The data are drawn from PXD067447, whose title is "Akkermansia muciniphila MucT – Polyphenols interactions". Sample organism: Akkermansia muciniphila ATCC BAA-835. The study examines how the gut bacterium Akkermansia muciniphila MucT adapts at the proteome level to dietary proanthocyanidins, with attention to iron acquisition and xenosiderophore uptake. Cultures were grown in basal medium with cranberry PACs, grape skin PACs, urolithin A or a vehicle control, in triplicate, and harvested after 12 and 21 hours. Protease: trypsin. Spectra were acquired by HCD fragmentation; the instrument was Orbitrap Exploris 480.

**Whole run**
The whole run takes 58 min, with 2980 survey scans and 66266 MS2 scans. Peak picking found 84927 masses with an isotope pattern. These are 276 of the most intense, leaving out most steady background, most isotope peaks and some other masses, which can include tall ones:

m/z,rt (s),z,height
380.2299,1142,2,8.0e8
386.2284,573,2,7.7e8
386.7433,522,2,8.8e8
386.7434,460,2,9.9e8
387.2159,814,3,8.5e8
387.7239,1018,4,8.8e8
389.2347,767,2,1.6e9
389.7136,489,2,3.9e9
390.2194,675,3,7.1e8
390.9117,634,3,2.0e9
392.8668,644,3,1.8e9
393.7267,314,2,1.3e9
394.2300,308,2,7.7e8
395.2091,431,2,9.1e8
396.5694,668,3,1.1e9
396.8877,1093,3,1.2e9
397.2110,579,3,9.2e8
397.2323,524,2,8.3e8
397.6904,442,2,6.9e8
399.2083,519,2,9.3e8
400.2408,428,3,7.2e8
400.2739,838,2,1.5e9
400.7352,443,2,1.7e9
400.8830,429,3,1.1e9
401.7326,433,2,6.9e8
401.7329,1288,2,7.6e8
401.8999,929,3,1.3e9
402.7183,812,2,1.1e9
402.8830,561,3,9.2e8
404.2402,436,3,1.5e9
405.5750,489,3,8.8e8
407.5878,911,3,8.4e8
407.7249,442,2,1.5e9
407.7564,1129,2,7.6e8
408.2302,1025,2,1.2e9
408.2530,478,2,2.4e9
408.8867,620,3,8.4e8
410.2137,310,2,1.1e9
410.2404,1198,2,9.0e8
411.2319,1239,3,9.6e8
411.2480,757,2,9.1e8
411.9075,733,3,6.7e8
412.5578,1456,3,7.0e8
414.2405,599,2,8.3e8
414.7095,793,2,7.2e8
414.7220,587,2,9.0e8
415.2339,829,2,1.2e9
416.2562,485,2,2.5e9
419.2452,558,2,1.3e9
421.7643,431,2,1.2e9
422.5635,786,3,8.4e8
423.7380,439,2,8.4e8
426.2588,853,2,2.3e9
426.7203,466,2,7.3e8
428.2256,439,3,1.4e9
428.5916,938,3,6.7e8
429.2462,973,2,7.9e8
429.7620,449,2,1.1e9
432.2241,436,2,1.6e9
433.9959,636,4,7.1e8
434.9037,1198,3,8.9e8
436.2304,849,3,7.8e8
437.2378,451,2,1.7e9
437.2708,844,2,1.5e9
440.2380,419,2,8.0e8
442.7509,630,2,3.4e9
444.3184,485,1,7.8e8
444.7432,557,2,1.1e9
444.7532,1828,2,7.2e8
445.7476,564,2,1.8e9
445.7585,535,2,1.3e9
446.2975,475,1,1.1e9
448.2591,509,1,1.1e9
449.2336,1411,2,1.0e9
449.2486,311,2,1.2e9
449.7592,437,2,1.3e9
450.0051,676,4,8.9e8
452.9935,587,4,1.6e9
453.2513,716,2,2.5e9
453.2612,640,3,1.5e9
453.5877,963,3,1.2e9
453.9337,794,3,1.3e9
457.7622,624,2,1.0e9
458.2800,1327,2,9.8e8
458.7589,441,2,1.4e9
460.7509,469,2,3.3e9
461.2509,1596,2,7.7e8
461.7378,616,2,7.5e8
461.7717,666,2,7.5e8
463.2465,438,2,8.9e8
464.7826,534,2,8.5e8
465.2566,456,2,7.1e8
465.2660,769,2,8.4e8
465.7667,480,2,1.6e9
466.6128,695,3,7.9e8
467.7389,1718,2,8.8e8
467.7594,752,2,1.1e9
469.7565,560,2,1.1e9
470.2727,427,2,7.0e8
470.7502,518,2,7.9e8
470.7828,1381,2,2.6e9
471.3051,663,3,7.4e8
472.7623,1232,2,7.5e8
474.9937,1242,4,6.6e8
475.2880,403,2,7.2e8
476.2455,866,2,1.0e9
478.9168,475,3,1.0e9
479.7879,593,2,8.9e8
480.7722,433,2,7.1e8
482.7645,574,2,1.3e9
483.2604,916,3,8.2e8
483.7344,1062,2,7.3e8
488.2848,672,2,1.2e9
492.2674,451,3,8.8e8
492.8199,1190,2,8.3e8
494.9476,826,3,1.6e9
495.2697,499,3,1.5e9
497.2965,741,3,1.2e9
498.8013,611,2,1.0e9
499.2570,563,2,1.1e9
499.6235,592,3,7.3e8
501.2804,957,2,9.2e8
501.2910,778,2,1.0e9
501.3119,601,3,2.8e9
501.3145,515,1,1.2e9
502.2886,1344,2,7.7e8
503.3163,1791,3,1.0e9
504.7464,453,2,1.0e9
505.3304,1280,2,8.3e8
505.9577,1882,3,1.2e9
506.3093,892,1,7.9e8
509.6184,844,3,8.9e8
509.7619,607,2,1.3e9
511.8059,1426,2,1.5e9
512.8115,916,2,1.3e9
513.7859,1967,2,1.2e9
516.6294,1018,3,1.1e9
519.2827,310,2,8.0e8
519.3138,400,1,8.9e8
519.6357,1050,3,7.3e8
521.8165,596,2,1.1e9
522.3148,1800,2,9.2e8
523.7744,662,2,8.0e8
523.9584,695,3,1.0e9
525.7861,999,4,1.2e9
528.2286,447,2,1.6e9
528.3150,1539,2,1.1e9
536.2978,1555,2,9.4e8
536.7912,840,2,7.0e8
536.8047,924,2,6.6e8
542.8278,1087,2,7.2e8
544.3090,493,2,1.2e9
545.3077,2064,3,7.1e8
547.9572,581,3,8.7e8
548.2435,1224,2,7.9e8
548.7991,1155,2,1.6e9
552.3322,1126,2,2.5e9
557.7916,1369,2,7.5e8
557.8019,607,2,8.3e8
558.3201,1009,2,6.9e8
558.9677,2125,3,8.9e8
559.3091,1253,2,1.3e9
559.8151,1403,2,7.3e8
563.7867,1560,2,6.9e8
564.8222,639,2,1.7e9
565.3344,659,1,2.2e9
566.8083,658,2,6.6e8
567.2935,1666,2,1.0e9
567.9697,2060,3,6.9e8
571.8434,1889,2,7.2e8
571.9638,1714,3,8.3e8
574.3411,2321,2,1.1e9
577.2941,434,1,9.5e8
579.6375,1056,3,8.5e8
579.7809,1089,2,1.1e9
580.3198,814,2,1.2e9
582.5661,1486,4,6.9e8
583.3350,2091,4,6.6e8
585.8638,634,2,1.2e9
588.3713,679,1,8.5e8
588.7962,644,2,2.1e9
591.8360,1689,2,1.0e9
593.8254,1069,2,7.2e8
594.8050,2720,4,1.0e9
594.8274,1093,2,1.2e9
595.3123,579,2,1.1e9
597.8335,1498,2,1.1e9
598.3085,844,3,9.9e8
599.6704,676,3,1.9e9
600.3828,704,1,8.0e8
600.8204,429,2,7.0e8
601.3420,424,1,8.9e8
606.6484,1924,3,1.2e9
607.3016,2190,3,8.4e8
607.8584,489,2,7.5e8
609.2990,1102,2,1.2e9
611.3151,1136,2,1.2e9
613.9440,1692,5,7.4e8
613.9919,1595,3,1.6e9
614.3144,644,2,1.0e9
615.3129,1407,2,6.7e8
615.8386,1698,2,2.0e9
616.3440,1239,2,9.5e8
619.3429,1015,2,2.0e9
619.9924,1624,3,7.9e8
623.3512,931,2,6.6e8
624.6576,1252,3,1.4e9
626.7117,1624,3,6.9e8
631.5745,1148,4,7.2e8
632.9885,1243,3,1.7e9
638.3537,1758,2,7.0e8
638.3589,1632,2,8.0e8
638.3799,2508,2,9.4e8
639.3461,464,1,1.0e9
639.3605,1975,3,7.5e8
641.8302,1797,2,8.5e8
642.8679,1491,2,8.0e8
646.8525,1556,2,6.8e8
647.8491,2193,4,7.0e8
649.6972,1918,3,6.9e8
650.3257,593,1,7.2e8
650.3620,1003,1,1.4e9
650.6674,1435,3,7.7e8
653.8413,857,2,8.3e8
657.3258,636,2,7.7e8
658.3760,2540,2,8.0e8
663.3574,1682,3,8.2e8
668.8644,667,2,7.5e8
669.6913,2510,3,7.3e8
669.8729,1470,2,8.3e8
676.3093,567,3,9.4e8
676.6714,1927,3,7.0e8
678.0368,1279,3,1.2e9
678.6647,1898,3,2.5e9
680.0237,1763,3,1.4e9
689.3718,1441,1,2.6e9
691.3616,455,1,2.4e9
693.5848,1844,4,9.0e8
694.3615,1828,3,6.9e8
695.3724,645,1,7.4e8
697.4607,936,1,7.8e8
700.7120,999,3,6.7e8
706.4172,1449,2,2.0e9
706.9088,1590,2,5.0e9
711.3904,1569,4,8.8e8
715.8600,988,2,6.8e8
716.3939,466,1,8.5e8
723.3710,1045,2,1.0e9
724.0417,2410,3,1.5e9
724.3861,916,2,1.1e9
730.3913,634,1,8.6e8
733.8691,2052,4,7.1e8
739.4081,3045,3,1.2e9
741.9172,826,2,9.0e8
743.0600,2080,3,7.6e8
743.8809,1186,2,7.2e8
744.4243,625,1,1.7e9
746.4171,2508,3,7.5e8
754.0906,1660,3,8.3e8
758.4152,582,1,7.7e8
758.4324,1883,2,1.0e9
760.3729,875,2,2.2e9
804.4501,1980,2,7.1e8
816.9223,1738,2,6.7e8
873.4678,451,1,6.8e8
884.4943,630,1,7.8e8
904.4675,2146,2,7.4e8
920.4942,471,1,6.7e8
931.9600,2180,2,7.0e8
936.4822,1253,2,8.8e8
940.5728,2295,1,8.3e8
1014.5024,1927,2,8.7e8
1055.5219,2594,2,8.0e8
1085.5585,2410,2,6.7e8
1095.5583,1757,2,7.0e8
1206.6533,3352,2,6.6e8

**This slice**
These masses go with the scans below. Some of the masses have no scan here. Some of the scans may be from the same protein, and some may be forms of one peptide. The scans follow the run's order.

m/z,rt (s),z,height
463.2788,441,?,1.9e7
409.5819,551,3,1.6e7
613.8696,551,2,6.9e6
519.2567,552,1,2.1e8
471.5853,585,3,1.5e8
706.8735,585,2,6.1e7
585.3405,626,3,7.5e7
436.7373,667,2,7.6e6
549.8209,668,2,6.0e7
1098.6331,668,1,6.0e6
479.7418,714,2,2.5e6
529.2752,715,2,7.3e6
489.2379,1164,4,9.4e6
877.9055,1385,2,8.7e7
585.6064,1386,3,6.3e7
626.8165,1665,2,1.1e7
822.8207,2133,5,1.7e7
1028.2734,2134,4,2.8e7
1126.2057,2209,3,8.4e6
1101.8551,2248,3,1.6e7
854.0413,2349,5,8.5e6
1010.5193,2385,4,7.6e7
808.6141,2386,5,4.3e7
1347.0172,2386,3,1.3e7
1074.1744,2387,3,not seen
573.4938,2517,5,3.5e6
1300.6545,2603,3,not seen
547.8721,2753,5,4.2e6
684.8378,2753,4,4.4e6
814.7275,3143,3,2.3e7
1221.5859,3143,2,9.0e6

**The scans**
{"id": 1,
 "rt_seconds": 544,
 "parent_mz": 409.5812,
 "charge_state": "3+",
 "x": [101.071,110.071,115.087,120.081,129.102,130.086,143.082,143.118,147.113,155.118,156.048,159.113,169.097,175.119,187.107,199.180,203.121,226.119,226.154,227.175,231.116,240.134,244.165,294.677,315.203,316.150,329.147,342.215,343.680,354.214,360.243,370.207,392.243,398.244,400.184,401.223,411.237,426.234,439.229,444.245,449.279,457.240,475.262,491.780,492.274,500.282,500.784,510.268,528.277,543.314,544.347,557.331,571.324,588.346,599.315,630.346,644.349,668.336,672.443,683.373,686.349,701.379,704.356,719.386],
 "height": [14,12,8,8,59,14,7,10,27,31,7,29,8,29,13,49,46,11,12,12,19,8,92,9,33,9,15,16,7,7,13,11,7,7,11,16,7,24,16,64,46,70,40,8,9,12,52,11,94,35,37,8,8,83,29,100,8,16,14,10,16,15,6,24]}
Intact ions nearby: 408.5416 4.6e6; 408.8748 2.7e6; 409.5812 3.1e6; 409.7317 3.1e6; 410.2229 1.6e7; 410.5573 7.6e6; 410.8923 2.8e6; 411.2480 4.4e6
Proposed peptides: {"LICPQKPATKK": "high, 99%"}
Source protein: beta-N-acetylhexosaminidase (Amuc_1032, B2UQX3)
Peak annotations:
imm. Q	101.071
y1-H2O	129.102
y1-NH3	130.086
y1	147.113
a2	199.180
b2	227.175
y7-NH3++	392.243
y8++	449.279
y9-H2O++	491.780
y9-NH3++	492.274
y9++	500.784
y5	544.347
y10++	557.331
y6	672.443
Probable co-eluting peptide: KAAADAASVEAPK [z=3] - y2 244.165, y3 315.203, b4 342.215, y4 444.245, b5 457.240, b6 528.277, y5 543.314, b7 599.315, y6 630.346, b8 686.349, y7 701.379

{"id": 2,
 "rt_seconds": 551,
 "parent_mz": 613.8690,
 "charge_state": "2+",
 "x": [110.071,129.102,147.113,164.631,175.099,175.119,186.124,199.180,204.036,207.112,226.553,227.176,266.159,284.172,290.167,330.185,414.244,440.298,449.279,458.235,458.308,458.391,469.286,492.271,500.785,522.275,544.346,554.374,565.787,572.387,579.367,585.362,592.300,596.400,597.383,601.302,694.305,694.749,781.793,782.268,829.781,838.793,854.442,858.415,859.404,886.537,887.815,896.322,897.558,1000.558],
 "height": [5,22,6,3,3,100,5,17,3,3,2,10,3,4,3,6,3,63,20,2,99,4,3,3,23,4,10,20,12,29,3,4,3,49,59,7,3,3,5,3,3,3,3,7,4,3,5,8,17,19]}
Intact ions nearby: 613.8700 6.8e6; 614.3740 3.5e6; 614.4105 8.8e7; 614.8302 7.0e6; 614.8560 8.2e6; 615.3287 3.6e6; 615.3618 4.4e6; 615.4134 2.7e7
Same neutral mass as scan 1, in a different charge state and at about the same time. Shared peaks include that scan's b2, y1, y5, y8++ and y9++.
Proposed peptides: {"LICPQKPATKK": "fairly high, 90%"}
Source protein: beta-N-acetylhexosaminidase (Amuc_1032, B2UQX3)
Peak annotations:
y1-H2O	129.102
y1	147.113
a2	199.180
b2	227.176
b3	330.185
y8++	449.279
y9-NH3++	492.271
y9++	500.785
y5	544.346
y8	897.558
y9	1000.558

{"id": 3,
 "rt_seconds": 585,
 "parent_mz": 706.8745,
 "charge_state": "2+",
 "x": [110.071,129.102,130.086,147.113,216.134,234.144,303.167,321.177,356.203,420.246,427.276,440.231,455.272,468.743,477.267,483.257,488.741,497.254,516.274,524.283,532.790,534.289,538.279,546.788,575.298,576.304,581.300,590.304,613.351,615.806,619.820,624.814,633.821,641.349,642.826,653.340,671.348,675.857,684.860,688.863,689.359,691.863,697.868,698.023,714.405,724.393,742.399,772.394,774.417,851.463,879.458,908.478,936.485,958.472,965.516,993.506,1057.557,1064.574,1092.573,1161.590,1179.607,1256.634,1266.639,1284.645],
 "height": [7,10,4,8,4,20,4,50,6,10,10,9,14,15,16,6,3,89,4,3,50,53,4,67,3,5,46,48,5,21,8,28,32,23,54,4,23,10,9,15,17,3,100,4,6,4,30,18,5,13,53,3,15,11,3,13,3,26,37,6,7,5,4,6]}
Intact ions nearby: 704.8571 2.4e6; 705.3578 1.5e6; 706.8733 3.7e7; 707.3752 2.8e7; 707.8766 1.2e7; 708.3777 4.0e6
Proposed peptides: {"RAQVWTHGGVSSK": "high, 99%"}
Source protein: beta-N-acetylhexosaminidase (Amuc_1032, B2UQX3)
Peak annotations:
imm. H	110.071
y1-H2O	129.102
y1-NH3	130.086
y1	147.113
y2-H2O	216.134
y2	234.144
y3-H2O	303.167
y3	321.177
b3	356.203
y4	420.246
a4	427.276
b7++	440.231
b4	455.272
b8++	468.743
y5	477.267
b9-NH3++	488.741
b9++	497.254
y6-H2O	516.274
y6	534.289
b10-NH3++	538.279
b10++	546.788
b11-H2O++	581.300
b11++	590.304
y12-H2O++	619.820
b12-H2O++	624.814
b12++	633.821
b5	641.349
y7-H2O	653.340
y7	671.348
prec-H2O++	697.868
a6	714.405
b6-H2O	724.393
b6	742.399
y8	772.394
a7	851.463
b7	879.458
b8	936.485
y9	958.472
b9	993.506
a10	1064.574
b10	1092.573
b11-H2O	1161.590
b11	1179.607
y12	1256.634
b12	1266.639

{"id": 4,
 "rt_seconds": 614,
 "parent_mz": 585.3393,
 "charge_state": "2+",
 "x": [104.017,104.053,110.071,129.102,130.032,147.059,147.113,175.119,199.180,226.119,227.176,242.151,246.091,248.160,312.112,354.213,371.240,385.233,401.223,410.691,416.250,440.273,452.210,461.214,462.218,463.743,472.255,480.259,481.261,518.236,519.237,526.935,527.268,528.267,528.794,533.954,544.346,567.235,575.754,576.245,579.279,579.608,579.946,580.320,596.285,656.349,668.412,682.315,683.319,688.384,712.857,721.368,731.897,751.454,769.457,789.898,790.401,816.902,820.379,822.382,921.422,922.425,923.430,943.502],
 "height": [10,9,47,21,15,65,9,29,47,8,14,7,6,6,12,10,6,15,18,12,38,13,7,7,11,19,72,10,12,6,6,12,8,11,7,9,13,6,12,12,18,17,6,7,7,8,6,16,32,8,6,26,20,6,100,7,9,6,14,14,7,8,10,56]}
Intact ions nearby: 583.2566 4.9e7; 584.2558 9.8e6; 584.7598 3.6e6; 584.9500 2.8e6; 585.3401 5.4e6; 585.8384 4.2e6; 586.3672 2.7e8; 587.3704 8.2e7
Relative to scan 1, this peptide measures about 57.06 Da lighter. Recurring here: scan 1's b2 and y1. Moved by the same mass, divided by the ion's charge: scan 1's y9++ to 472.255 (y8++ here), y10++ to 528.794 (y9++ here).
Proposed peptides: {"LIC(pam)PQKPATK": "fairly high, 90%"}
Source protein: beta-N-acetylhexosaminidase (Amuc_1032, B2UQX3)
Peak annotations:
y1-H2O	129.102
y1	147.113
a2	199.180
internal PQ	226.119
b2	227.176
y2	248.160
internal PQK	354.213
y7++	385.233
b3	401.223
y4	416.250
y8-NH3++	463.743
y8++	472.255
b4-H2O	480.259
y9++	528.794
y5	544.346
y7-H2O	751.454
y7	769.457
y8	943.502

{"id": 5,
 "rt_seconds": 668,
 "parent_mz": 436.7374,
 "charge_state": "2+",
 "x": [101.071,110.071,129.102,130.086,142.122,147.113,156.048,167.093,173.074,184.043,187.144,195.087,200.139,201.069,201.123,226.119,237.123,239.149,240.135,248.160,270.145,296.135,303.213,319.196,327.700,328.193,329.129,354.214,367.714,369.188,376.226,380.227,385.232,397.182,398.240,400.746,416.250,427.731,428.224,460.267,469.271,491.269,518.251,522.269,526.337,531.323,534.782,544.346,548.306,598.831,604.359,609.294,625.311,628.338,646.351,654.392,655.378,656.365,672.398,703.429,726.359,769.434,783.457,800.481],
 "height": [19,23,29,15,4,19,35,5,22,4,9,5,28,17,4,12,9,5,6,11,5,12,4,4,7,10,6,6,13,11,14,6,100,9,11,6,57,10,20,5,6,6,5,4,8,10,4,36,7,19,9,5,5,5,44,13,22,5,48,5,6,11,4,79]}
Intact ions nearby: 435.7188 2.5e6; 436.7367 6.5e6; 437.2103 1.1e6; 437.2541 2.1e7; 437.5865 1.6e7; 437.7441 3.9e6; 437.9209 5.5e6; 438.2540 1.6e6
Against scan 4, the neutral mass is about 297.20 Da lighter. The peaks in common include scan 4's y1, y2, y4, y5 and y7++.
Proposed peptides: {"CPQKPATK": "high, 99%"}
Source protein: beta-N-acetylhexosaminidase (Amuc_1032, B2UQX3)
Peak annotations:
imm. Q	101.071
y1-H2O	129.102
y1-NH3	130.086
y1	147.113
a2	173.074
b2	201.069
internal PQ	226.119
y2	248.160
internal PAT	270.145
y3	319.196
y6-H2O++	327.700
y6-NH3++	328.193
b3	329.129
internal PQK	354.214
y7-H2O++	376.226
y7++	385.232
y4-H2O	398.240
y4	416.250
prec-H2O++	427.731
prec-NH3++	428.224
y5-H2O	526.337
y5	544.346
b6	625.311
y6-H2O	654.392
y6-NH3	655.378
y6	672.398
b7	726.359

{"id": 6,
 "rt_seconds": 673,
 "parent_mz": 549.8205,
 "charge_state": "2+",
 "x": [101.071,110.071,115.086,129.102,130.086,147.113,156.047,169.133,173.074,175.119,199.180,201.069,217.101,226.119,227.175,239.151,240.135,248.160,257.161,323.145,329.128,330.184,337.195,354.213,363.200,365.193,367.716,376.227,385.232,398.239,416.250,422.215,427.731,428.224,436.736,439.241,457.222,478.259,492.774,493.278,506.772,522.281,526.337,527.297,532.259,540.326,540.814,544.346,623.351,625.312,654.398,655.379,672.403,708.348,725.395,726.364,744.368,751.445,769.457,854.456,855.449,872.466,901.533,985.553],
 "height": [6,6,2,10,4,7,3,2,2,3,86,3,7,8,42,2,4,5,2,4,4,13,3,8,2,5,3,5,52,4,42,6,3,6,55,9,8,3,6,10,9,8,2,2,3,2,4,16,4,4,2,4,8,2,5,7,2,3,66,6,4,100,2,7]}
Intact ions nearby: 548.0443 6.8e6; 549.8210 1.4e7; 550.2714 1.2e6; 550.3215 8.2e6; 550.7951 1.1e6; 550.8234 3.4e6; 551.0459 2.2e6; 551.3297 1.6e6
Against scan 4, this peptide measures about 71.04 Da lighter. Recurring here: scan 4's b2, y1, y2, y4, y5, y7 and y7++. Shifted by that mass, divided by the ion's charge: scan 4's b3 to 330.184, y8 to 872.466, y8++ to 436.736, y9++ to 493.278.
Proposed peptides: {"LICPQKPATK": "high, 99%"}
Source protein: beta-N-acetylhexosaminidase (Amuc_1032, B2UQX3)
Peak annotations:
imm. Q	101.071
y1-H2O	129.102
y1-NH3	130.086
y1	147.113
internal CP-CO	173.074
a2	199.180
internal CP	201.069
internal IC	217.101
internal PQ	226.119
b2	227.175
y2	248.160
internal QK	257.161
internal CPQ	329.128
b3	330.184
internal PQK	354.213
y7-H2O++	376.227
y7++	385.232
y4-H2O	398.239
y4	416.250
y8-H2O++	427.731
y8-NH3++	428.224
y8++	436.736
internal CPQK	457.222
y9++	493.278
y5-H2O	526.337
prec-H2O++	540.814
y5	544.346
internal PQKPAT	623.351
y6-H2O	654.398
y6-NH3	655.379
y6	672.403
y7-H2O	751.445
y7	769.457
y8-H2O	854.456
y8	872.466
y9	985.553

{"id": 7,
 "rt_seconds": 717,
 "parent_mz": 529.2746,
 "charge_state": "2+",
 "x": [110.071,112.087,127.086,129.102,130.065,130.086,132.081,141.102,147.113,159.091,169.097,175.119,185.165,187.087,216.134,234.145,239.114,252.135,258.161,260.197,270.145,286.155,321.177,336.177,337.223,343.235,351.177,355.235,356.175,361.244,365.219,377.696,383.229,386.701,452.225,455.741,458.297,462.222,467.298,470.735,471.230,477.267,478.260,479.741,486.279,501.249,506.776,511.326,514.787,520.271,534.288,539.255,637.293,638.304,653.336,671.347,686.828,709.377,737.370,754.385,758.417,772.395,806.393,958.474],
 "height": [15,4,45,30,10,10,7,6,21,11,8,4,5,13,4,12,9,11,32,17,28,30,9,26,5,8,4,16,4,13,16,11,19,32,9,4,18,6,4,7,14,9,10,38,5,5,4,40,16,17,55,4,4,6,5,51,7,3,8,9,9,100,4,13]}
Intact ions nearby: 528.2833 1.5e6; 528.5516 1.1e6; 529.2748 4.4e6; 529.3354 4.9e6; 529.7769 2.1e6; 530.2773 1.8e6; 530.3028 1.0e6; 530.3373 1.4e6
Against scan 3, the neutral mass is about 355.20 Da lighter. Shared peaks include that scan's y1, y2, y3, y5, y6, y7, y8 and y9. Moved by the same mass: scan 3's b5 to 286.155 (b2 here), b9 to 638.304 (b6 here), b10 to 737.370 (b7 here).
Proposed peptides: {"VWTHGGVSSK": "high, 99%"}
Source protein: beta-N-acetylhexosaminidase (Amuc_1032, B2UQX3)
Peak annotations:
imm. H	110.071
y1-H2O	129.102
y1-NH3	130.086
y1	147.113
imm. W	159.091
y2-H2O	216.134
y2	234.145
internal TH	239.114
a2	258.161
b2	286.155
y3	321.177
y7++	336.177
internal HGGV	351.177
y8-H2O++	377.696
y8++	386.701
y9-H2O++	470.735
y9-NH3++	471.230
y5	477.267
y9++	479.741
prec-H2O++	520.271
y6	534.288
b6	638.304
y7-H2O	653.336
y7	671.347
a7	709.377
b7	737.370
y8-H2O	754.385
y8	772.395
b8-H2O	806.393
y9	958.474

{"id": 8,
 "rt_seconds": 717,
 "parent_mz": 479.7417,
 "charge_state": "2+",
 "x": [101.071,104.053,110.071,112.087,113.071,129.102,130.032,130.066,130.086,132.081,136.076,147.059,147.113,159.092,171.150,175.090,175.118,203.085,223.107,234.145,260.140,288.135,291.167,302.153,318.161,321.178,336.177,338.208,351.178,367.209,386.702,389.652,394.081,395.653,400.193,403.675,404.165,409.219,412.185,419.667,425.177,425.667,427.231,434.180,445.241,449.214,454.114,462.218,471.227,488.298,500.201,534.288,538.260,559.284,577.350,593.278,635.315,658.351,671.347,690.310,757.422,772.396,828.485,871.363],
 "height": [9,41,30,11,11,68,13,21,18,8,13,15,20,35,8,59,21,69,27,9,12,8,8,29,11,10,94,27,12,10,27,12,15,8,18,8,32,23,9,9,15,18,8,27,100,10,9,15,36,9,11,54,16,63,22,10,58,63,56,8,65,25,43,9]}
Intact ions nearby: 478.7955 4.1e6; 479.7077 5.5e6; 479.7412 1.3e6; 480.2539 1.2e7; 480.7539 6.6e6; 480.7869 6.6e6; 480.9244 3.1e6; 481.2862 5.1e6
Against scan 7, this peptide measures about 99.07 Da lighter. The two peak together, so the shorter may have broken off the longer in the ion source. Recurring here: that scan's y1, y2, y3, y6, y7, y7++, y8 and y8++.
Proposed peptides: {"WTHGGVSSK": "high, 99%"}
Source protein: beta-N-acetylhexosaminidase (Amuc_1032, B2UQX3)
Peak annotations:
imm. H	110.071
y1-H2O	129.102
y1-NH3	130.086
y1	147.113
imm. W	159.092
y2	234.145
a2	260.140
b2	288.135
y3	321.178
y7++	336.177
internal HGGV	351.178
y8++	386.702
prec-NH3++	471.227
y6	534.288
y7	671.347
y8	772.396

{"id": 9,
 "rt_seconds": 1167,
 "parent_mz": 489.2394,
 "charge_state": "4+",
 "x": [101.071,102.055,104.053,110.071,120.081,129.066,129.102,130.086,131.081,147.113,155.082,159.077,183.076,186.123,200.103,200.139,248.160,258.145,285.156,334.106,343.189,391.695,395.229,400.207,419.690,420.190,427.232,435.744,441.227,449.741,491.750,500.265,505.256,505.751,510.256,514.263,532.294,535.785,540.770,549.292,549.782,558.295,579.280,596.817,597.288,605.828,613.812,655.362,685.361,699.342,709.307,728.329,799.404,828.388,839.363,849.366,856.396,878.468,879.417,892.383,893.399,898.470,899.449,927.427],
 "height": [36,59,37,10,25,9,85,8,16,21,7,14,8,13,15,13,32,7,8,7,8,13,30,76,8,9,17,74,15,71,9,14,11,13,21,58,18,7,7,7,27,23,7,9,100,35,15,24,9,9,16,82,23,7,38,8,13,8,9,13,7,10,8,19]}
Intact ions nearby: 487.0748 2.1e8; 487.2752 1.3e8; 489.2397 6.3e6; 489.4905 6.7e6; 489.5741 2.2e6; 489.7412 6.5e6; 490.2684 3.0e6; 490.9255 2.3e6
Proposed peptides: {"AKKGQGDNVEAQMSDFTK": "high, 99%"}
Source protein: beta-N-acetylhexosaminidase (Amuc_1032, B2UQX3)
Peak annotations:
imm. Q	101.071
imm. E	102.055
imm. M	104.053
imm. F	120.081
y1-H2O	129.102
y1-NH3	130.086
y1	147.113
internal KG	186.123
internal AQ	200.103
b2	200.139
y2	248.160
internal MSD	334.106
b7++	343.189
b8-NH3++	391.695
y3	395.229
b8++	400.207
y7-H2O++	419.690
y7-H2O++ isotope	420.190
b9-NH3++	441.227
b9++	449.741
b10-H2O++	505.256
b10-NH3++	505.751
y4	510.256
b10++	514.263
b11++	549.782
y5-H2O	579.280
y5	597.288
b12++	613.812
b7	685.361
y6	728.329
b8	799.404
y7-NH3	839.363
y7	856.396
b9	898.470
y8	927.427

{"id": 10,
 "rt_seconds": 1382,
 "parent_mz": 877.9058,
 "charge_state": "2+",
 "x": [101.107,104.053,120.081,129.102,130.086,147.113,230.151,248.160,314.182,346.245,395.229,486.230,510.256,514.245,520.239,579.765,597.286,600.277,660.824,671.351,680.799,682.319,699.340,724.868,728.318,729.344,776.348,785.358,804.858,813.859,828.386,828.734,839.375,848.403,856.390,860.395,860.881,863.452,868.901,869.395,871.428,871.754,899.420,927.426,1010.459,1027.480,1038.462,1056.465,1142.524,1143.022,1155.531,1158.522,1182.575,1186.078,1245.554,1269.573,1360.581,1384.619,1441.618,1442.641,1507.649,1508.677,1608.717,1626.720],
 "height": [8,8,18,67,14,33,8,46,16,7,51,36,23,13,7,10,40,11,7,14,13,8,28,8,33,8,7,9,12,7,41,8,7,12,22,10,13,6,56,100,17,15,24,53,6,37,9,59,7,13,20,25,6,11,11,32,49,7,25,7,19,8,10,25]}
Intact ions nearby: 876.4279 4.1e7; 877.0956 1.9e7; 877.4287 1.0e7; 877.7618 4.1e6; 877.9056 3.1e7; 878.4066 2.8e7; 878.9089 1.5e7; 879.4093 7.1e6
Against scan 9, this peptide measures about 199.13 Da lighter. Recurring here: that scan's y1, y2, y3, y4, y5, y6, y7 and y8. Moved by the same mass, divided by the ion's charge: that scan's b7 to 486.230 (b5 here), b8 to 600.277 (b6 here), b9 to 699.340 (b7 here), b12++ to 514.245 (b10++ here).
Proposed peptides: {"KGQGDNVEAQMSDFTK": "high, 99%"}
Source protein: beta-N-acetylhexosaminidase (Amuc_1032, B2UQX3)
Peak annotations:
a1	101.107
imm. M	104.053
imm. F	120.081
y1-H2O	129.102
y1-NH3	130.086
y1	147.113
y2-H2O	230.151
y2	248.160
b3	314.182
y3	395.229
b5	486.230
y4	510.256
b10++	514.245
b11++	579.765
y5	597.286
b6	600.277
a7	671.351
b13++	680.799
b7-NH3	682.319
b7	699.340
y6	728.318
y14-H2O++	776.348
y14++	785.358
b15++	804.858
y15++	813.859
b8	828.386
y7-NH3	839.375
y7	856.390
prec-H2O++	868.901
prec-NH3++	869.395
a9	871.428
b9	899.420
y8	927.426
b10-NH3	1010.459
b10	1027.480
y9-H2O	1038.462
y9	1056.465
y10	1155.531
b11	1158.522
b12	1245.554
y11	1269.573
b13	1360.581
y12	1384.619
y13	1441.618
b14	1507.649
b15	1608.717
y15	1626.720

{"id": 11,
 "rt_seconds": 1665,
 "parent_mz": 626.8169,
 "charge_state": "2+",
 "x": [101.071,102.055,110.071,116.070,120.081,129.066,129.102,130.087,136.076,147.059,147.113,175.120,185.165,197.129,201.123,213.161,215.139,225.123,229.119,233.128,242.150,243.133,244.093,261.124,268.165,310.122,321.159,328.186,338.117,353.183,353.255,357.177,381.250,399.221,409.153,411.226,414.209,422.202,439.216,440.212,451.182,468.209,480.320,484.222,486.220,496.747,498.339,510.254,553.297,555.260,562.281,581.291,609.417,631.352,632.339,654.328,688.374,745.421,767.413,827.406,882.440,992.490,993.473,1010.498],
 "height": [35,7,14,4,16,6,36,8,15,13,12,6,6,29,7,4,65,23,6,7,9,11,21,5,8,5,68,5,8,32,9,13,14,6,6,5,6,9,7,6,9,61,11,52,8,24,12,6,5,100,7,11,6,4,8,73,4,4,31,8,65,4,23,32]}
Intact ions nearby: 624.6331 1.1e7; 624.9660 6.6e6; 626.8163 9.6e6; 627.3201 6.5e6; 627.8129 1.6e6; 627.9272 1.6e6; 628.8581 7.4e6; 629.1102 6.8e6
Proposed peptides: {"ELQDLVAYC(pam)K": "fairly high, 90%"}
Source protein: beta-N-acetylhexosaminidase (Amuc_1032, B2UQX3)
Peak annotations:
imm. Q	101.071
a1	102.055
y1-H2O	129.102
y1-NH3	130.087
imm. Y	136.076
y1	147.113
internal LV-CO	185.165
internal DL-CO	201.123
internal LV	213.161
a2	215.139
b2-H2O	225.123
internal DL	229.119
internal LQ	242.150
b2	243.133
internal QD	244.093
internal YC(pam)-CO	310.122
y2	321.159
internal DLV	328.186
internal YC(pam)	338.117
b3-H2O	353.183
internal LQD	357.177
internal DLVA	399.221
internal AYC(pam)	409.153
b4-H2O	468.209
y3	484.222
b4	486.220
y8-H2O++	496.747
y4	555.260
b5-H2O	581.291
y5	654.328
y6	767.413
y7	882.440
y8-H2O	992.490
y8-NH3	993.473
y8	1010.498

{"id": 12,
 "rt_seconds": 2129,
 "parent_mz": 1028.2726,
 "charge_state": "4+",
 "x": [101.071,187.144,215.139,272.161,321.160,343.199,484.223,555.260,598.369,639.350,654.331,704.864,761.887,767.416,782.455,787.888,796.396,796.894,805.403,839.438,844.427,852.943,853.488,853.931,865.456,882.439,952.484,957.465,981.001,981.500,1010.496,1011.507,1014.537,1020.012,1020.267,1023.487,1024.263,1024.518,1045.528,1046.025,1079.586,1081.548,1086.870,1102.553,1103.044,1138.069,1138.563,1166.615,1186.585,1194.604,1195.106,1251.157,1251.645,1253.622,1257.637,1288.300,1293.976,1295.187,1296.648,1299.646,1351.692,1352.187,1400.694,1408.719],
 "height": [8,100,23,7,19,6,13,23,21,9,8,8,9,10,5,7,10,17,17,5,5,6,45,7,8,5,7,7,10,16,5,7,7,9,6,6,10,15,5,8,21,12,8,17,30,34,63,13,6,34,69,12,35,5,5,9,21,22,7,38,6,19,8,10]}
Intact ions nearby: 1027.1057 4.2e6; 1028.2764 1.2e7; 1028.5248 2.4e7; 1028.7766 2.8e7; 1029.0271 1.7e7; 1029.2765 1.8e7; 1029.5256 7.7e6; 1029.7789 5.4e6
Relative to scan 11, the neutral mass is about 2857.44 Da heavier. Shared peaks include that scan's y2, y3, y4, y5, y6, y7 and y8.
Proposed peptides: {"TIGAVRPSAPESQNNSLLANEGMYTKKELQDLVAYC(pam)K": "medium, 75%"}
Source protein: beta-N-acetylhexosaminidase (Amuc_1032, B2UQX3), if the peptide is right
Peak annotations:
imm. Q	101.071
a2	187.144
b2	215.139
b3	272.161
y2	321.160
b4	343.199
y3	484.223
y4	555.260
b6	598.369
y5	654.331
b14++	704.864
b15++	761.887
y6	767.416
b8	782.455
b16-H2O++	796.396
b16-NH3++	796.894
b16++	805.403
b17-H2O++	852.943
b9	853.488
y7	882.439
y15++	952.484
y16++	981.001
y16++ isotope	981.500
y8	1010.496
y17++	1045.528
y17++ isotope	1046.025
b11	1079.586
y18++	1102.553
y19++	1138.069
y19++ isotope	1138.563
b12	1166.615
y20++	1194.604
y20++ isotope	1195.106
y21++	1251.157
y23++	1351.692
y23++ isotope	1352.187
b14	1408.719

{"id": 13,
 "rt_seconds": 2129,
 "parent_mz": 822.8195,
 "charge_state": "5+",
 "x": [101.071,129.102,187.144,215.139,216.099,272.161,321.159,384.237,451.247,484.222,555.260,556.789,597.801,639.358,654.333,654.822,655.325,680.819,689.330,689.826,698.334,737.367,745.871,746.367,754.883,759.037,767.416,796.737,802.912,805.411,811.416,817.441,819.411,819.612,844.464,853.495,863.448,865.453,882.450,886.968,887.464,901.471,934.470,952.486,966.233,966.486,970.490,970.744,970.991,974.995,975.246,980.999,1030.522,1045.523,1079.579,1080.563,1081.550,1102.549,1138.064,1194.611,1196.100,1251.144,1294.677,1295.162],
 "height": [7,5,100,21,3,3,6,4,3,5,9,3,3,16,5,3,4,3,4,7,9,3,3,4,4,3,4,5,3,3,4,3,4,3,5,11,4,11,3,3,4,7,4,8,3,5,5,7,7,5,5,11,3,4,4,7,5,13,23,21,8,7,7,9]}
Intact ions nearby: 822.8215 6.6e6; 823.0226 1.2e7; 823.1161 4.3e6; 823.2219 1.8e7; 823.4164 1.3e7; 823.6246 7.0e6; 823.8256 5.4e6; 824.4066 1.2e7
Relative to scan 11, this peptide measures about 2857.44 Da heavier. The peaks in common include that scan's y2, y3, y4, y5, y6 and y7.
Proposed peptides: {"TIGAVRPSAPESQNNSLLANEGMYTKKELQDLVAYC(pam)K": "medium, 75%"}
Source protein: beta-N-acetylhexosaminidase (Amuc_1032, B2UQX3), if the peptide is right
Peak annotations:
imm. Q	101.071
y1-H2O	129.102
a2	187.144
b2	215.139
internal SQ	216.099
b3	272.161
y2	321.159
internal GAVR	384.237
y3	484.222
y4	555.260
y5	654.333
y19+++	759.037
y6	767.416
y20+++	796.737
b16++	805.411
prec-NH3^5	819.411
prec-NH3^5 isotope	819.612
b9	853.495
y22+++	863.448
y7	882.450
y14++	886.968
y14++ isotope	887.464
y23+++	901.471
y15++	952.486
y16++	980.999
y17++	1045.523
b11	1079.579
y18++	1102.549
y19++	1138.064
y20++	1194.611
y21++	1251.144
b13	1294.677

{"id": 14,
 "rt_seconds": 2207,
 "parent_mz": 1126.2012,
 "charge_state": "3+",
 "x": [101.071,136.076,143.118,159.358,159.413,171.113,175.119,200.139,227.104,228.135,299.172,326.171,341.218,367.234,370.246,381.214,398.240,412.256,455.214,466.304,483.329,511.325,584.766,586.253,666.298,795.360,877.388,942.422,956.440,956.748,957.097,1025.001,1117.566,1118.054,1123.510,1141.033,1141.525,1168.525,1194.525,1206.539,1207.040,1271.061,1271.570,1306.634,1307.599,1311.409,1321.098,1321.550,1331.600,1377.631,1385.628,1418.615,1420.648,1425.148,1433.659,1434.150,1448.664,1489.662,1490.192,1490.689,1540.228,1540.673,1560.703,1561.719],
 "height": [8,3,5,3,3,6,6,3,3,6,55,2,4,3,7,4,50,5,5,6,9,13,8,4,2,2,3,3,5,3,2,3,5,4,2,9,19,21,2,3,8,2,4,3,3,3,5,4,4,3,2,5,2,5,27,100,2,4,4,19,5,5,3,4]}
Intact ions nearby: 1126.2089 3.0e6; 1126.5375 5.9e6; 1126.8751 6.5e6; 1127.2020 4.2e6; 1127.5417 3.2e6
Proposed peptides: {"GIQVLPEVEMPGHNMALAASYPEFCC(pam)NTKR": "medium, 70%"}
Source protein: beta-N-acetylhexosaminidase (Amuc_1032, B2UQX3), if the peptide is right
Peak annotations:
imm. Q	101.071
imm. Y	136.076
a2	143.118
b2	171.113
y1	175.119
internal QV-CO	200.139
internal PE	227.104
internal QV	228.135
b3	299.172
internal PEV	326.171
internal IQV	341.218
a4	370.246
b4-NH3	381.214
b4	398.240
internal PEVE	455.214
a5	483.329
b5	511.325
y9++	584.766
internal PEVEM	586.253
y10++	666.298
y6	795.360
y7	942.422
y9	1168.525
y21++	1206.539
y21++ isotope	1207.040
y22++	1271.061
y22++ isotope	1271.570
y10	1331.600
y11	1418.615
y12	1489.662
y26++	1490.192
y13	1560.703
y13 isotope	1561.719

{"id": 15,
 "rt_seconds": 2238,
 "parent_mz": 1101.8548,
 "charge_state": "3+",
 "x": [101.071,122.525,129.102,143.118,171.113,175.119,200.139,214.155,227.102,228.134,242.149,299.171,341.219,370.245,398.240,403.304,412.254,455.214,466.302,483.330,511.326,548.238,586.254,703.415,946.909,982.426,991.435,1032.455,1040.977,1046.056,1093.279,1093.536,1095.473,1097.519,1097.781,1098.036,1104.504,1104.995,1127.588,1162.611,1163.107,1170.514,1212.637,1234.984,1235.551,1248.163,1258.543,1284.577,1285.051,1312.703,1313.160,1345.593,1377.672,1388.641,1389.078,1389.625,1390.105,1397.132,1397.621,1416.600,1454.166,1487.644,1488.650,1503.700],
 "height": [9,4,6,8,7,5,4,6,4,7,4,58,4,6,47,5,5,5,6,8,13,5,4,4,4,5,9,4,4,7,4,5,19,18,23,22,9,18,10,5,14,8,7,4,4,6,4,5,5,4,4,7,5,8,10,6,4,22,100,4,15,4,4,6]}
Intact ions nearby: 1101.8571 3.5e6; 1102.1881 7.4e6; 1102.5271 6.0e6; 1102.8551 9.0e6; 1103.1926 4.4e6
Proposed peptides: {"GIQVLPEVEMPGHNMALAASYP(ox)E(-h2o)FCCNTKR": "low, 40%"}
Source protein: beta-N-acetylhexosaminidase (Amuc_1032, B2UQX3), if the peptide is right
Peak annotations:
imm. Q	101.071
a2	143.118
b2	171.113
y1	175.119
b3	299.171
internal IQV	341.219
a4	370.245
b4	398.240
internal PEVE	455.214
a5	483.330
b5	511.326
y9++	548.238
internal PEVEM	586.254
y8	982.426
y9	1095.473
y20++	1104.504
y10	1258.543
y25++	1397.132
y12	1416.600
y13	1487.644
y13 isotope	1488.650

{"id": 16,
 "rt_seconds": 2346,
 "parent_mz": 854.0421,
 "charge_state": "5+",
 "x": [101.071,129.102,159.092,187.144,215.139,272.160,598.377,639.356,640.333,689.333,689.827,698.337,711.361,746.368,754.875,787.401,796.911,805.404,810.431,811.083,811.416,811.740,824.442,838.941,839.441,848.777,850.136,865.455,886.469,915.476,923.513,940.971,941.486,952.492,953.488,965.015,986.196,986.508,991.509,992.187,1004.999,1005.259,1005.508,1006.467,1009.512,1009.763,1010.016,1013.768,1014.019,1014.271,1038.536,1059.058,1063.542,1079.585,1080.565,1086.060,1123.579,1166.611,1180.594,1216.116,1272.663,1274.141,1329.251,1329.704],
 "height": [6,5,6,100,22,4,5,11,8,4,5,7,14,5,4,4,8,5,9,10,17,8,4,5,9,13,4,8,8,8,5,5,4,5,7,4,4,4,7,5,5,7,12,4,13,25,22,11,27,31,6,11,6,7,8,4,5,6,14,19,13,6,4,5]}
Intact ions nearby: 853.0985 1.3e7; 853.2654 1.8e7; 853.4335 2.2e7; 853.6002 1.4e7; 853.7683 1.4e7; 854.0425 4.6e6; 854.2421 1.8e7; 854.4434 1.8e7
Proposed peptides: {"TIGAVRPSAPESQNNSLLANEGMYTKKELQDLVAYCKAR": "high, 99%"}
Source protein: beta-N-acetylhexosaminidase (Amuc_1032, B2UQX3)
Peak annotations:
imm. Q	101.071
a2	187.144
b2	215.139
b3	272.160
b6	598.377
y5	640.333
y6	711.361
y20+++	787.401
b16++	805.404
y7	810.431
y21+++	811.083
y21+++ isotope	811.416
y14-NH3++	824.442
y22+++	848.777
y23+++	886.469
y24+++	915.476
y8	923.513
b27+++	953.488
y16++	965.015
y26+++	991.509
y9	1038.536
y18++	1059.058
b11	1079.585
y19++	1123.579
b12	1166.611
y20++	1180.594
y21++	1216.116
y22++	1272.663

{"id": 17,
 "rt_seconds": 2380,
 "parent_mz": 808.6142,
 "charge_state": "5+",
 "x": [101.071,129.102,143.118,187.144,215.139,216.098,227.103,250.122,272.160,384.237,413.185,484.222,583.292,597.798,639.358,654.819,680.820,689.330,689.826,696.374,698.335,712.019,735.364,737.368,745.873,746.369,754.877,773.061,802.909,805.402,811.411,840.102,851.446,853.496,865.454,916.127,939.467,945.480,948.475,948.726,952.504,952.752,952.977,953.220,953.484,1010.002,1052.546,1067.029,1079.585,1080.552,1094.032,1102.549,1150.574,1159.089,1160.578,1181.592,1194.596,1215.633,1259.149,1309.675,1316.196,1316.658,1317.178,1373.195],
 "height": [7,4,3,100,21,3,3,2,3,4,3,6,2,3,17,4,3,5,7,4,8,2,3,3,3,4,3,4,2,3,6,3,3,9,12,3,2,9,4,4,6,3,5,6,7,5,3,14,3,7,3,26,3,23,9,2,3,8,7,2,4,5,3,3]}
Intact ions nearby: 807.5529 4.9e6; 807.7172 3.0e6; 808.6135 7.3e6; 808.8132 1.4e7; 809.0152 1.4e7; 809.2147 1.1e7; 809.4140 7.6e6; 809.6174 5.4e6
Relative to scan 16, this peptide measures about 227.14 Da lighter. Recurring here: that scan's b2, b3, b11, b16++ and b27+++. Moved by the same mass: scan 16's y5 to 413.185 (y3 here), y6 to 484.222 (y4 here), y7 to 583.292 (y5 here), y8 to 696.374 (y6 here), y9 to 811.411 (y7 here).
Proposed peptides: {"TIGAVRPSAPESQNNSLLANEGMYTKKELQDLVAYCK": "high, 99%"}
Source protein: beta-N-acetylhexosaminidase (Amuc_1032, B2UQX3)
Peak annotations:
imm. Q	101.071
y1-H2O	129.102
a2	187.144
b2	215.139
internal SQ	216.098
internal PE	227.103
y2	250.122
b3	272.160
internal GAVR	384.237
y3	413.185
y4	484.222
y5	583.292
y6	696.374
y19+++	735.364
y20+++	773.061
b16++	805.402
y7	811.411
y14++	851.446
b9	853.496
y8	939.467
y16++	945.480
b27+++	953.484
y17++	1010.002
y9	1052.546
y18++	1067.029
b11	1079.585
y19-NH3++	1094.032
y19++	1102.549
y20-NH3++	1150.574
y20++	1159.089
b23-H2O++	1160.578
y10	1181.592
y21++	1215.633
y22++	1259.149
y11	1309.675
y24++	1373.195

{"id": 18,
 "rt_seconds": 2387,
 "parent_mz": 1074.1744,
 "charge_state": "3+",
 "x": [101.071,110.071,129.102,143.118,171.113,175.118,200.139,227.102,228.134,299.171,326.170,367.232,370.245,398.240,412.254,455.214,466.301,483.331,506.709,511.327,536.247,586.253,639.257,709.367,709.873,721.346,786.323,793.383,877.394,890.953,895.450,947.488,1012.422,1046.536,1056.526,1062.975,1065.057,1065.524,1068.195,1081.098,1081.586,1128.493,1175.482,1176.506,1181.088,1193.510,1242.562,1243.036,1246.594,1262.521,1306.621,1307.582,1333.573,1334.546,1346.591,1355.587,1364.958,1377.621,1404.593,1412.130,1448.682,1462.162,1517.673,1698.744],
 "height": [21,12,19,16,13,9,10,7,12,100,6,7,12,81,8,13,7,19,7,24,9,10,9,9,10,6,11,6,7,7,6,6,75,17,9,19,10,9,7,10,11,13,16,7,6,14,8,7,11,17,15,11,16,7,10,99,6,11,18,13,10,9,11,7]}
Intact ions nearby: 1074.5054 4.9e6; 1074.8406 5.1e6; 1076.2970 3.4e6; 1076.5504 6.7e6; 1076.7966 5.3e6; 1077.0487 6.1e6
Proposed peptides: {"GIQVLPEVEMPGHNMALAASYPEFCC(pam)NTK": "medium, 70%"}
Source protein: beta-N-acetylhexosaminidase (Amuc_1032, B2UQX3), if the peptide is right
Peak annotations:
imm. Q	101.071
imm. H	110.071
y1-H2O	129.102
a2	143.118
b2	171.113
internal QV-CO	200.139
internal PE	227.102
internal QV	228.134
b3	299.171
internal PEV	326.170
a4	370.245
b4	398.240
internal PEVE	455.214
a5	483.331
y8++	506.709
b5	511.327
y4	536.247
internal PEVEM	586.253
y5	639.257
y6	786.323
y8	1012.422
y19++	1062.975
y20++	1128.493
y9	1175.482
y22++	1242.562
y10	1262.521
y11	1333.573
y24-H2O++	1346.591
y24++	1355.587
y12	1404.593
y25++	1412.130
y13	1517.673

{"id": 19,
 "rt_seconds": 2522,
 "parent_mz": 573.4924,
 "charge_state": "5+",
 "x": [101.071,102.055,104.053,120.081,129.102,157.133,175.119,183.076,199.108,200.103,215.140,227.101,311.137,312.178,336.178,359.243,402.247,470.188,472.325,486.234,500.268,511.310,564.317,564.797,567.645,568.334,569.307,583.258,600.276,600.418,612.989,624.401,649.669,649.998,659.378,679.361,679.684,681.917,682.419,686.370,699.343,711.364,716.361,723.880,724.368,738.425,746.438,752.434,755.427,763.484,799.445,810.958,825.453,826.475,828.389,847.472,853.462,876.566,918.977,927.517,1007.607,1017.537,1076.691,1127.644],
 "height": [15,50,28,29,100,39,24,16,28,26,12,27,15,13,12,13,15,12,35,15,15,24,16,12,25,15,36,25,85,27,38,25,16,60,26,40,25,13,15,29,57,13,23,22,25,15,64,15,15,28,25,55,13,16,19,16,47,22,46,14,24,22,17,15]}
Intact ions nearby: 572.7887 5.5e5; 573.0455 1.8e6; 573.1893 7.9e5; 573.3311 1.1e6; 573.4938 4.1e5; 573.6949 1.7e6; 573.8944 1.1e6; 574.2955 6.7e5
Against scan 10, the neutral mass is about 1108.63 Da heavier. Shared peaks include scan 10's b5, b6, b7 and b8.
Proposed peptides: {"KGQGDNVEAQMSDFTKSLTAMLAKHR": "high, 99%"}
Source protein: beta-N-acetylhexosaminidase (Amuc_1032, B2UQX3)
Peak annotations:
imm. Q	101.071
imm. E	102.055
imm. M	104.053
imm. F	120.081
y1	175.119
y2	312.178
b5	486.234
y4	511.310
y10++	564.317
y15+++	569.307
b6-NH3	583.258
b6	600.276
y16+++	612.989
y5	624.401
y18+++	679.361
b7	699.343
y13++	752.434
y6	755.427
y7	826.475
b8	828.389
y15++	853.462
y16++	918.977
y8	927.517
y10	1127.644

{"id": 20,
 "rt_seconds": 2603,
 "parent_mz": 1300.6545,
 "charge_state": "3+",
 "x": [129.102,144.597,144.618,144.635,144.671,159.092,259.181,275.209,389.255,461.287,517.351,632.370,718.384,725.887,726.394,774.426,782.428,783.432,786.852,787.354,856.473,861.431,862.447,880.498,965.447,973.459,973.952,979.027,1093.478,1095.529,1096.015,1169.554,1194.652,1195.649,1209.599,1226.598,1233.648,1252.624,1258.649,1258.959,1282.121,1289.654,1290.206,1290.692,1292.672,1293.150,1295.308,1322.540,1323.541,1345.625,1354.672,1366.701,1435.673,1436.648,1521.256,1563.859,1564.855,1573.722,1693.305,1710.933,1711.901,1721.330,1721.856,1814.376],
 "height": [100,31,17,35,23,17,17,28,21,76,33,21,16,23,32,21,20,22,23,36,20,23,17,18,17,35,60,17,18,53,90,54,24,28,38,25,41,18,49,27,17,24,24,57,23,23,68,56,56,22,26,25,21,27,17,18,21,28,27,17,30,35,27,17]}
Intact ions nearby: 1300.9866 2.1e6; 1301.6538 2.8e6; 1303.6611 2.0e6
Proposed peptides: {"KFLKDTFNTVQQIFPFPYIHIGGDECPMGDWKK": "fairly high, 90%"}
Source protein: beta-N-acetylhexosaminidase (Amuc_1032, B2UQX3)
Peak annotations:
y1-H2O	129.102
imm. W	159.092
b4++	259.181
y2	275.209
b3	389.255
y3	461.287
b4	517.351
b5	632.370
b12++	725.887
b12++ isotope	726.394
b13++	782.428
y14++	786.852
y14++ isotope	787.354
y7	861.431
b7	880.498
y17++	973.459
y9	1093.478
y19++	1095.529
b10	1194.652
b10 isotope	1195.649
y12	1322.540
y12 isotope	1323.541
b13	1563.859
b13 isotope	1564.855
b14	1710.933

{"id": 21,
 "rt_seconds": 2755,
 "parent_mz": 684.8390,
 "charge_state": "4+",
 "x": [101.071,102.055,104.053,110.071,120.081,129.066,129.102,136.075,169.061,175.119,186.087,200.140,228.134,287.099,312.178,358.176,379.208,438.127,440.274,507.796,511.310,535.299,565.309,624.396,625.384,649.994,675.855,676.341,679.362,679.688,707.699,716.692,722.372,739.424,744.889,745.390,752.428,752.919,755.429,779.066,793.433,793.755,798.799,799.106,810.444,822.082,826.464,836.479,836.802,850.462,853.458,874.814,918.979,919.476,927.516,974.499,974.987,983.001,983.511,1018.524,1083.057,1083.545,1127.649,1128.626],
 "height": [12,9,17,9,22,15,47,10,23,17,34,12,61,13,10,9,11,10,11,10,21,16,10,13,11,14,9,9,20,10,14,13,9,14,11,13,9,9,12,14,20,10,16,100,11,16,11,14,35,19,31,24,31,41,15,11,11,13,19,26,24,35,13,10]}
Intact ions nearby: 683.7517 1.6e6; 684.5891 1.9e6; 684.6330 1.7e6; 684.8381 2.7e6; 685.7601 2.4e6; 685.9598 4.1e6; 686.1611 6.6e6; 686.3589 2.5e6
Proposed peptides: {"GQGDNVEAQMSDFTKSLTAMLAKHR as its M+1 isotope": "fairly high, 95%"}
Source protein: beta-N-acetylhexosaminidase (Amuc_1032, B2UQX3)
Peak annotations:
imm. Q	101.071
imm. E	102.055
imm. M	104.053
imm. H	110.071
imm. F	120.081
b2-NH3	169.061
y1	175.119
b2	186.087
internal GDN	287.099
y2	312.178
y3	440.274
y4	511.310
y5	624.396
y18+++	679.362
y19+++	722.372
y13++	752.428
y6	755.429
y7	826.464
y15++	853.458
y16++	918.979
y16++ isotope	919.476
y8	927.516
y17-NH3++	974.499
y17++	983.001
y17++ isotope	983.511
y18++	1018.524
y19++	1083.057
y10	1127.649

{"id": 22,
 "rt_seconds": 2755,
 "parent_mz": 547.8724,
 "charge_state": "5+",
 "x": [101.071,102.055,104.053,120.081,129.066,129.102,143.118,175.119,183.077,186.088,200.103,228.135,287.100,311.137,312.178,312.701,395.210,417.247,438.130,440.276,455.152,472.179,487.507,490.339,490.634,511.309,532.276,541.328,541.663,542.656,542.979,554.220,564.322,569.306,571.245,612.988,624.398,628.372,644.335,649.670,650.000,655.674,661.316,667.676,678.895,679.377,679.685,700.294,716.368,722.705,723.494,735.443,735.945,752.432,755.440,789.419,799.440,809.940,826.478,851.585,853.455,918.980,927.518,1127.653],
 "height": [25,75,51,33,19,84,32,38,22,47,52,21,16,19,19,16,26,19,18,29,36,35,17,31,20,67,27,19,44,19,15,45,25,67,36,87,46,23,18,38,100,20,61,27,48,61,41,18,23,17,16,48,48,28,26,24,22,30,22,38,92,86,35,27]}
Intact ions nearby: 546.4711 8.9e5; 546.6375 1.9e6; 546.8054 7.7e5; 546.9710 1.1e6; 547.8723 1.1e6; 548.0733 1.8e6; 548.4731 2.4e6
Compared with scan 19, the neutral mass is about 128.10 Da lighter. Recurring here: that scan's y8, y10, y10++, y13++, y15++, y15+++, y16++ and y16+++. Shifted by that mass: that scan's b6 to 472.179 (b5 here), b7 to 571.245 (b6 here), b8 to 700.294 (b7 here).
Proposed peptides: {"GQGDNVEAQMSDFTKSLTAMLAKHR": "high, 99%"}
Source protein: beta-N-acetylhexosaminidase (Amuc_1032, B2UQX3)
Peak annotations:
imm. Q	101.071
imm. E	102.055
imm. M	104.053
imm. F	120.081
y1	175.119
b2	186.088
internal AQ	200.103
internal GDN	287.100
y2	312.178
y5++	312.701
y3	440.276
b5-NH3	455.152
b5	472.179
y4	511.309
b6-NH3	554.220
y10++	564.322
y15+++	569.306
b6	571.245
y16+++	612.988
y5	624.398
y11++	628.372
y17+++	655.674
y12++	678.895
b7	700.294
y13++	752.432
y6	755.440
y14++	809.940
y7	826.478
y15++	853.455
y16++	918.980
y8	927.518
y10	1127.653

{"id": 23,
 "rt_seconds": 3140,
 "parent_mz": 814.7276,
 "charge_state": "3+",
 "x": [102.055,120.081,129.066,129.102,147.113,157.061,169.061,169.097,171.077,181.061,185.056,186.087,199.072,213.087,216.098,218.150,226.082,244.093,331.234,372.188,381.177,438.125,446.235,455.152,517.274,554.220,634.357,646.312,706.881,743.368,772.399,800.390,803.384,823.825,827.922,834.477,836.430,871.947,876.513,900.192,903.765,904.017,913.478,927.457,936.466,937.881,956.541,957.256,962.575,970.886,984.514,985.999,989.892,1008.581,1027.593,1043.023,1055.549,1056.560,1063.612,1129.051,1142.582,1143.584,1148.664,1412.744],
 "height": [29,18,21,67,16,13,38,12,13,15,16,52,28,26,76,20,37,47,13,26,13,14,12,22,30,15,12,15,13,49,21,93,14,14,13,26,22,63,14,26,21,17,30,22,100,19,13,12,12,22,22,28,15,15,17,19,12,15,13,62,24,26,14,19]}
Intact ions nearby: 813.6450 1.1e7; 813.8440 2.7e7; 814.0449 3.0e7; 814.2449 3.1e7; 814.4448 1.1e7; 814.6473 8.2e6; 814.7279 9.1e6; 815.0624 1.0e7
Against scan 22, this peptide measures about 293.16 Da lighter. Shared peaks include that scan's b2. Moved by the same mass: that scan's y3 to 147.113 (y1 here), y4 to 218.150 (y2 here), y5 to 331.234 (y3 here), y8 to 634.357 (y6 here), y10 to 834.477 (y8 here).
Proposed peptides: {"GQGDNVEAQMSDFTKSLTAMLAK": "high, 99%"}
Source protein: beta-N-acetylhexosaminidase (Amuc_1032, B2UQX3)
Peak annotations:
imm. E	102.055
imm. F	120.081
y1-H2O	129.102
y1	147.113
b2-NH3	169.061
b2	186.087
y2	218.150
b3-NH3	226.082
y3	331.234
b5-NH3	455.152
b6-NH3	554.220
y6	634.357
y13++	706.881
y14++	772.399
y15-NH3++	827.922
y8	834.477
y15++	836.430
y16++	871.947
y17-H2O++	927.457
y17++	936.466
y9	962.575
y18++	985.999
y19++	1043.023
y10	1063.612
y21++	1129.051
y13	1412.744
Probable co-eluting peptide: NEPDPAFSLKPVAARLSELLGKDVKFVSAAIGPEAEAAR [z=5] - b2 244.093, y4 446.235, y5 517.274, y6 646.312, y7 743.368, y8 800.390, y9 913.478, y10 984.514, y11 1055.549, y12 1142.582

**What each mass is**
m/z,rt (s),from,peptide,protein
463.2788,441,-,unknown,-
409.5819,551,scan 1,LICPQKPATKK,beta-N-acetylhexosaminidase (B2UQX3)
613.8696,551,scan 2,LICPQKPATKK,beta-N-acetylhexosaminidase (B2UQX3)
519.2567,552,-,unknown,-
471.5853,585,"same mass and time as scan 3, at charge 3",RAQVWTHGGVSSK,beta-N-acetylhexosaminidase (B2UQX3)
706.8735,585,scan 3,RAQVWTHGGVSSK,beta-N-acetylhexosaminidase (B2UQX3)
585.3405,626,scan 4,LIC(pam)PQKPATK,beta-N-acetylhexosaminidase (B2UQX3)
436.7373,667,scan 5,CPQKPATK,beta-N-acetylhexosaminidase (B2UQX3)
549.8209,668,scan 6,LICPQKPATK,beta-N-acetylhexosaminidase (B2UQX3)
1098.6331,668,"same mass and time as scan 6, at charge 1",LICPQKPATK,beta-N-acetylhexosaminidase (B2UQX3)
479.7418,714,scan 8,WTHGGVSSK,beta-N-acetylhexosaminidase (B2UQX3)
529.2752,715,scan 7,VWTHGGVSSK,beta-N-acetylhexosaminidase (B2UQX3)
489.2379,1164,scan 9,AKKGQGDNVEAQMSDFTK,beta-N-acetylhexosaminidase (B2UQX3)
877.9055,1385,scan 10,KGQGDNVEAQMSDFTK,beta-N-acetylhexosaminidase (B2UQX3)
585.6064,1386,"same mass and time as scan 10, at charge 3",KGQGDNVEAQMSDFTK,beta-N-acetylhexosaminidase (B2UQX3)
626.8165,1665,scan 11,ELQDLVAYC(pam)K,beta-N-acetylhexosaminidase (B2UQX3)
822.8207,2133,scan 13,TIGAVRPSAPESQNNSLLANEGMYTKKELQDLVAYC(pam)K (uncertain),"beta-N-acetylhexosaminidase (B2UQX3), if the peptide is right"
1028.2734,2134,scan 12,TIGAVRPSAPESQNNSLLANEGMYTKKELQDLVAYC(pam)K (uncertain),"beta-N-acetylhexosaminidase (B2UQX3), if the peptide is right"
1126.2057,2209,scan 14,GIQVLPEVEMPGHNMALAASYPEFCC(pam)NTKR (uncertain),"beta-N-acetylhexosaminidase (B2UQX3), if the peptide is right"
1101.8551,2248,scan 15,GIQVLPEVEMPGHNMALAASYP(ox)E(-h2o)FCCNTKR (only a guess),"beta-N-acetylhexosaminidase (B2UQX3), if the peptide is right"
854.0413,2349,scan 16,TIGAVRPSAPESQNNSLLANEGMYTKKELQDLVAYCKAR,beta-N-acetylhexosaminidase (B2UQX3)
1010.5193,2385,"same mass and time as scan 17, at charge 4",TIGAVRPSAPESQNNSLLANEGMYTKKELQDLVAYCK,beta-N-acetylhexosaminidase (B2UQX3)
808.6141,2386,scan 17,TIGAVRPSAPESQNNSLLANEGMYTKKELQDLVAYCK,beta-N-acetylhexosaminidase (B2UQX3)
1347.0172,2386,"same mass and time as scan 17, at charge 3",TIGAVRPSAPESQNNSLLANEGMYTKKELQDLVAYCK,beta-N-acetylhexosaminidase (B2UQX3)
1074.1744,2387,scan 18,GIQVLPEVEMPGHNMALAASYPEFCC(pam)NTK (uncertain),"beta-N-acetylhexosaminidase (B2UQX3), if the peptide is right"
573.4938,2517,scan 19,KGQGDNVEAQMSDFTKSLTAMLAKHR,beta-N-acetylhexosaminidase (B2UQX3)
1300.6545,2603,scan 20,KFLKDTFNTVQQIFPFPYIHIGGDECPMGDWKK,beta-N-acetylhexosaminidase (B2UQX3)
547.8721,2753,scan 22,GQGDNVEAQMSDFTKSLTAMLAKHR,beta-N-acetylhexosaminidase (B2UQX3)
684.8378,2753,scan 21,GQGDNVEAQMSDFTKSLTAMLAKHR as its M+1 isotope,beta-N-acetylhexosaminidase (B2UQX3)
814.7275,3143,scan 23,GQGDNVEAQMSDFTKSLTAMLAK,beta-N-acetylhexosaminidase (B2UQX3)
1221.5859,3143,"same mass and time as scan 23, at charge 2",GQGDNVEAQMSDFTKSLTAMLAK,beta-N-acetylhexosaminidase (B2UQX3)

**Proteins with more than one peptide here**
- Scans 1, 2, 3, 4, 5, 6, 7, 8, 9, 10, 11, 16, 17, 19, 20, 21, 22 and 23: 15 peptides of beta-N-acetylhexosaminidase (Amuc_1032, B2UQX3). These scans cover residues 164-202, 232-287 and 296-323 of its 518 residues. Scans 12, 13, 14, 15 and 18 may belong here too.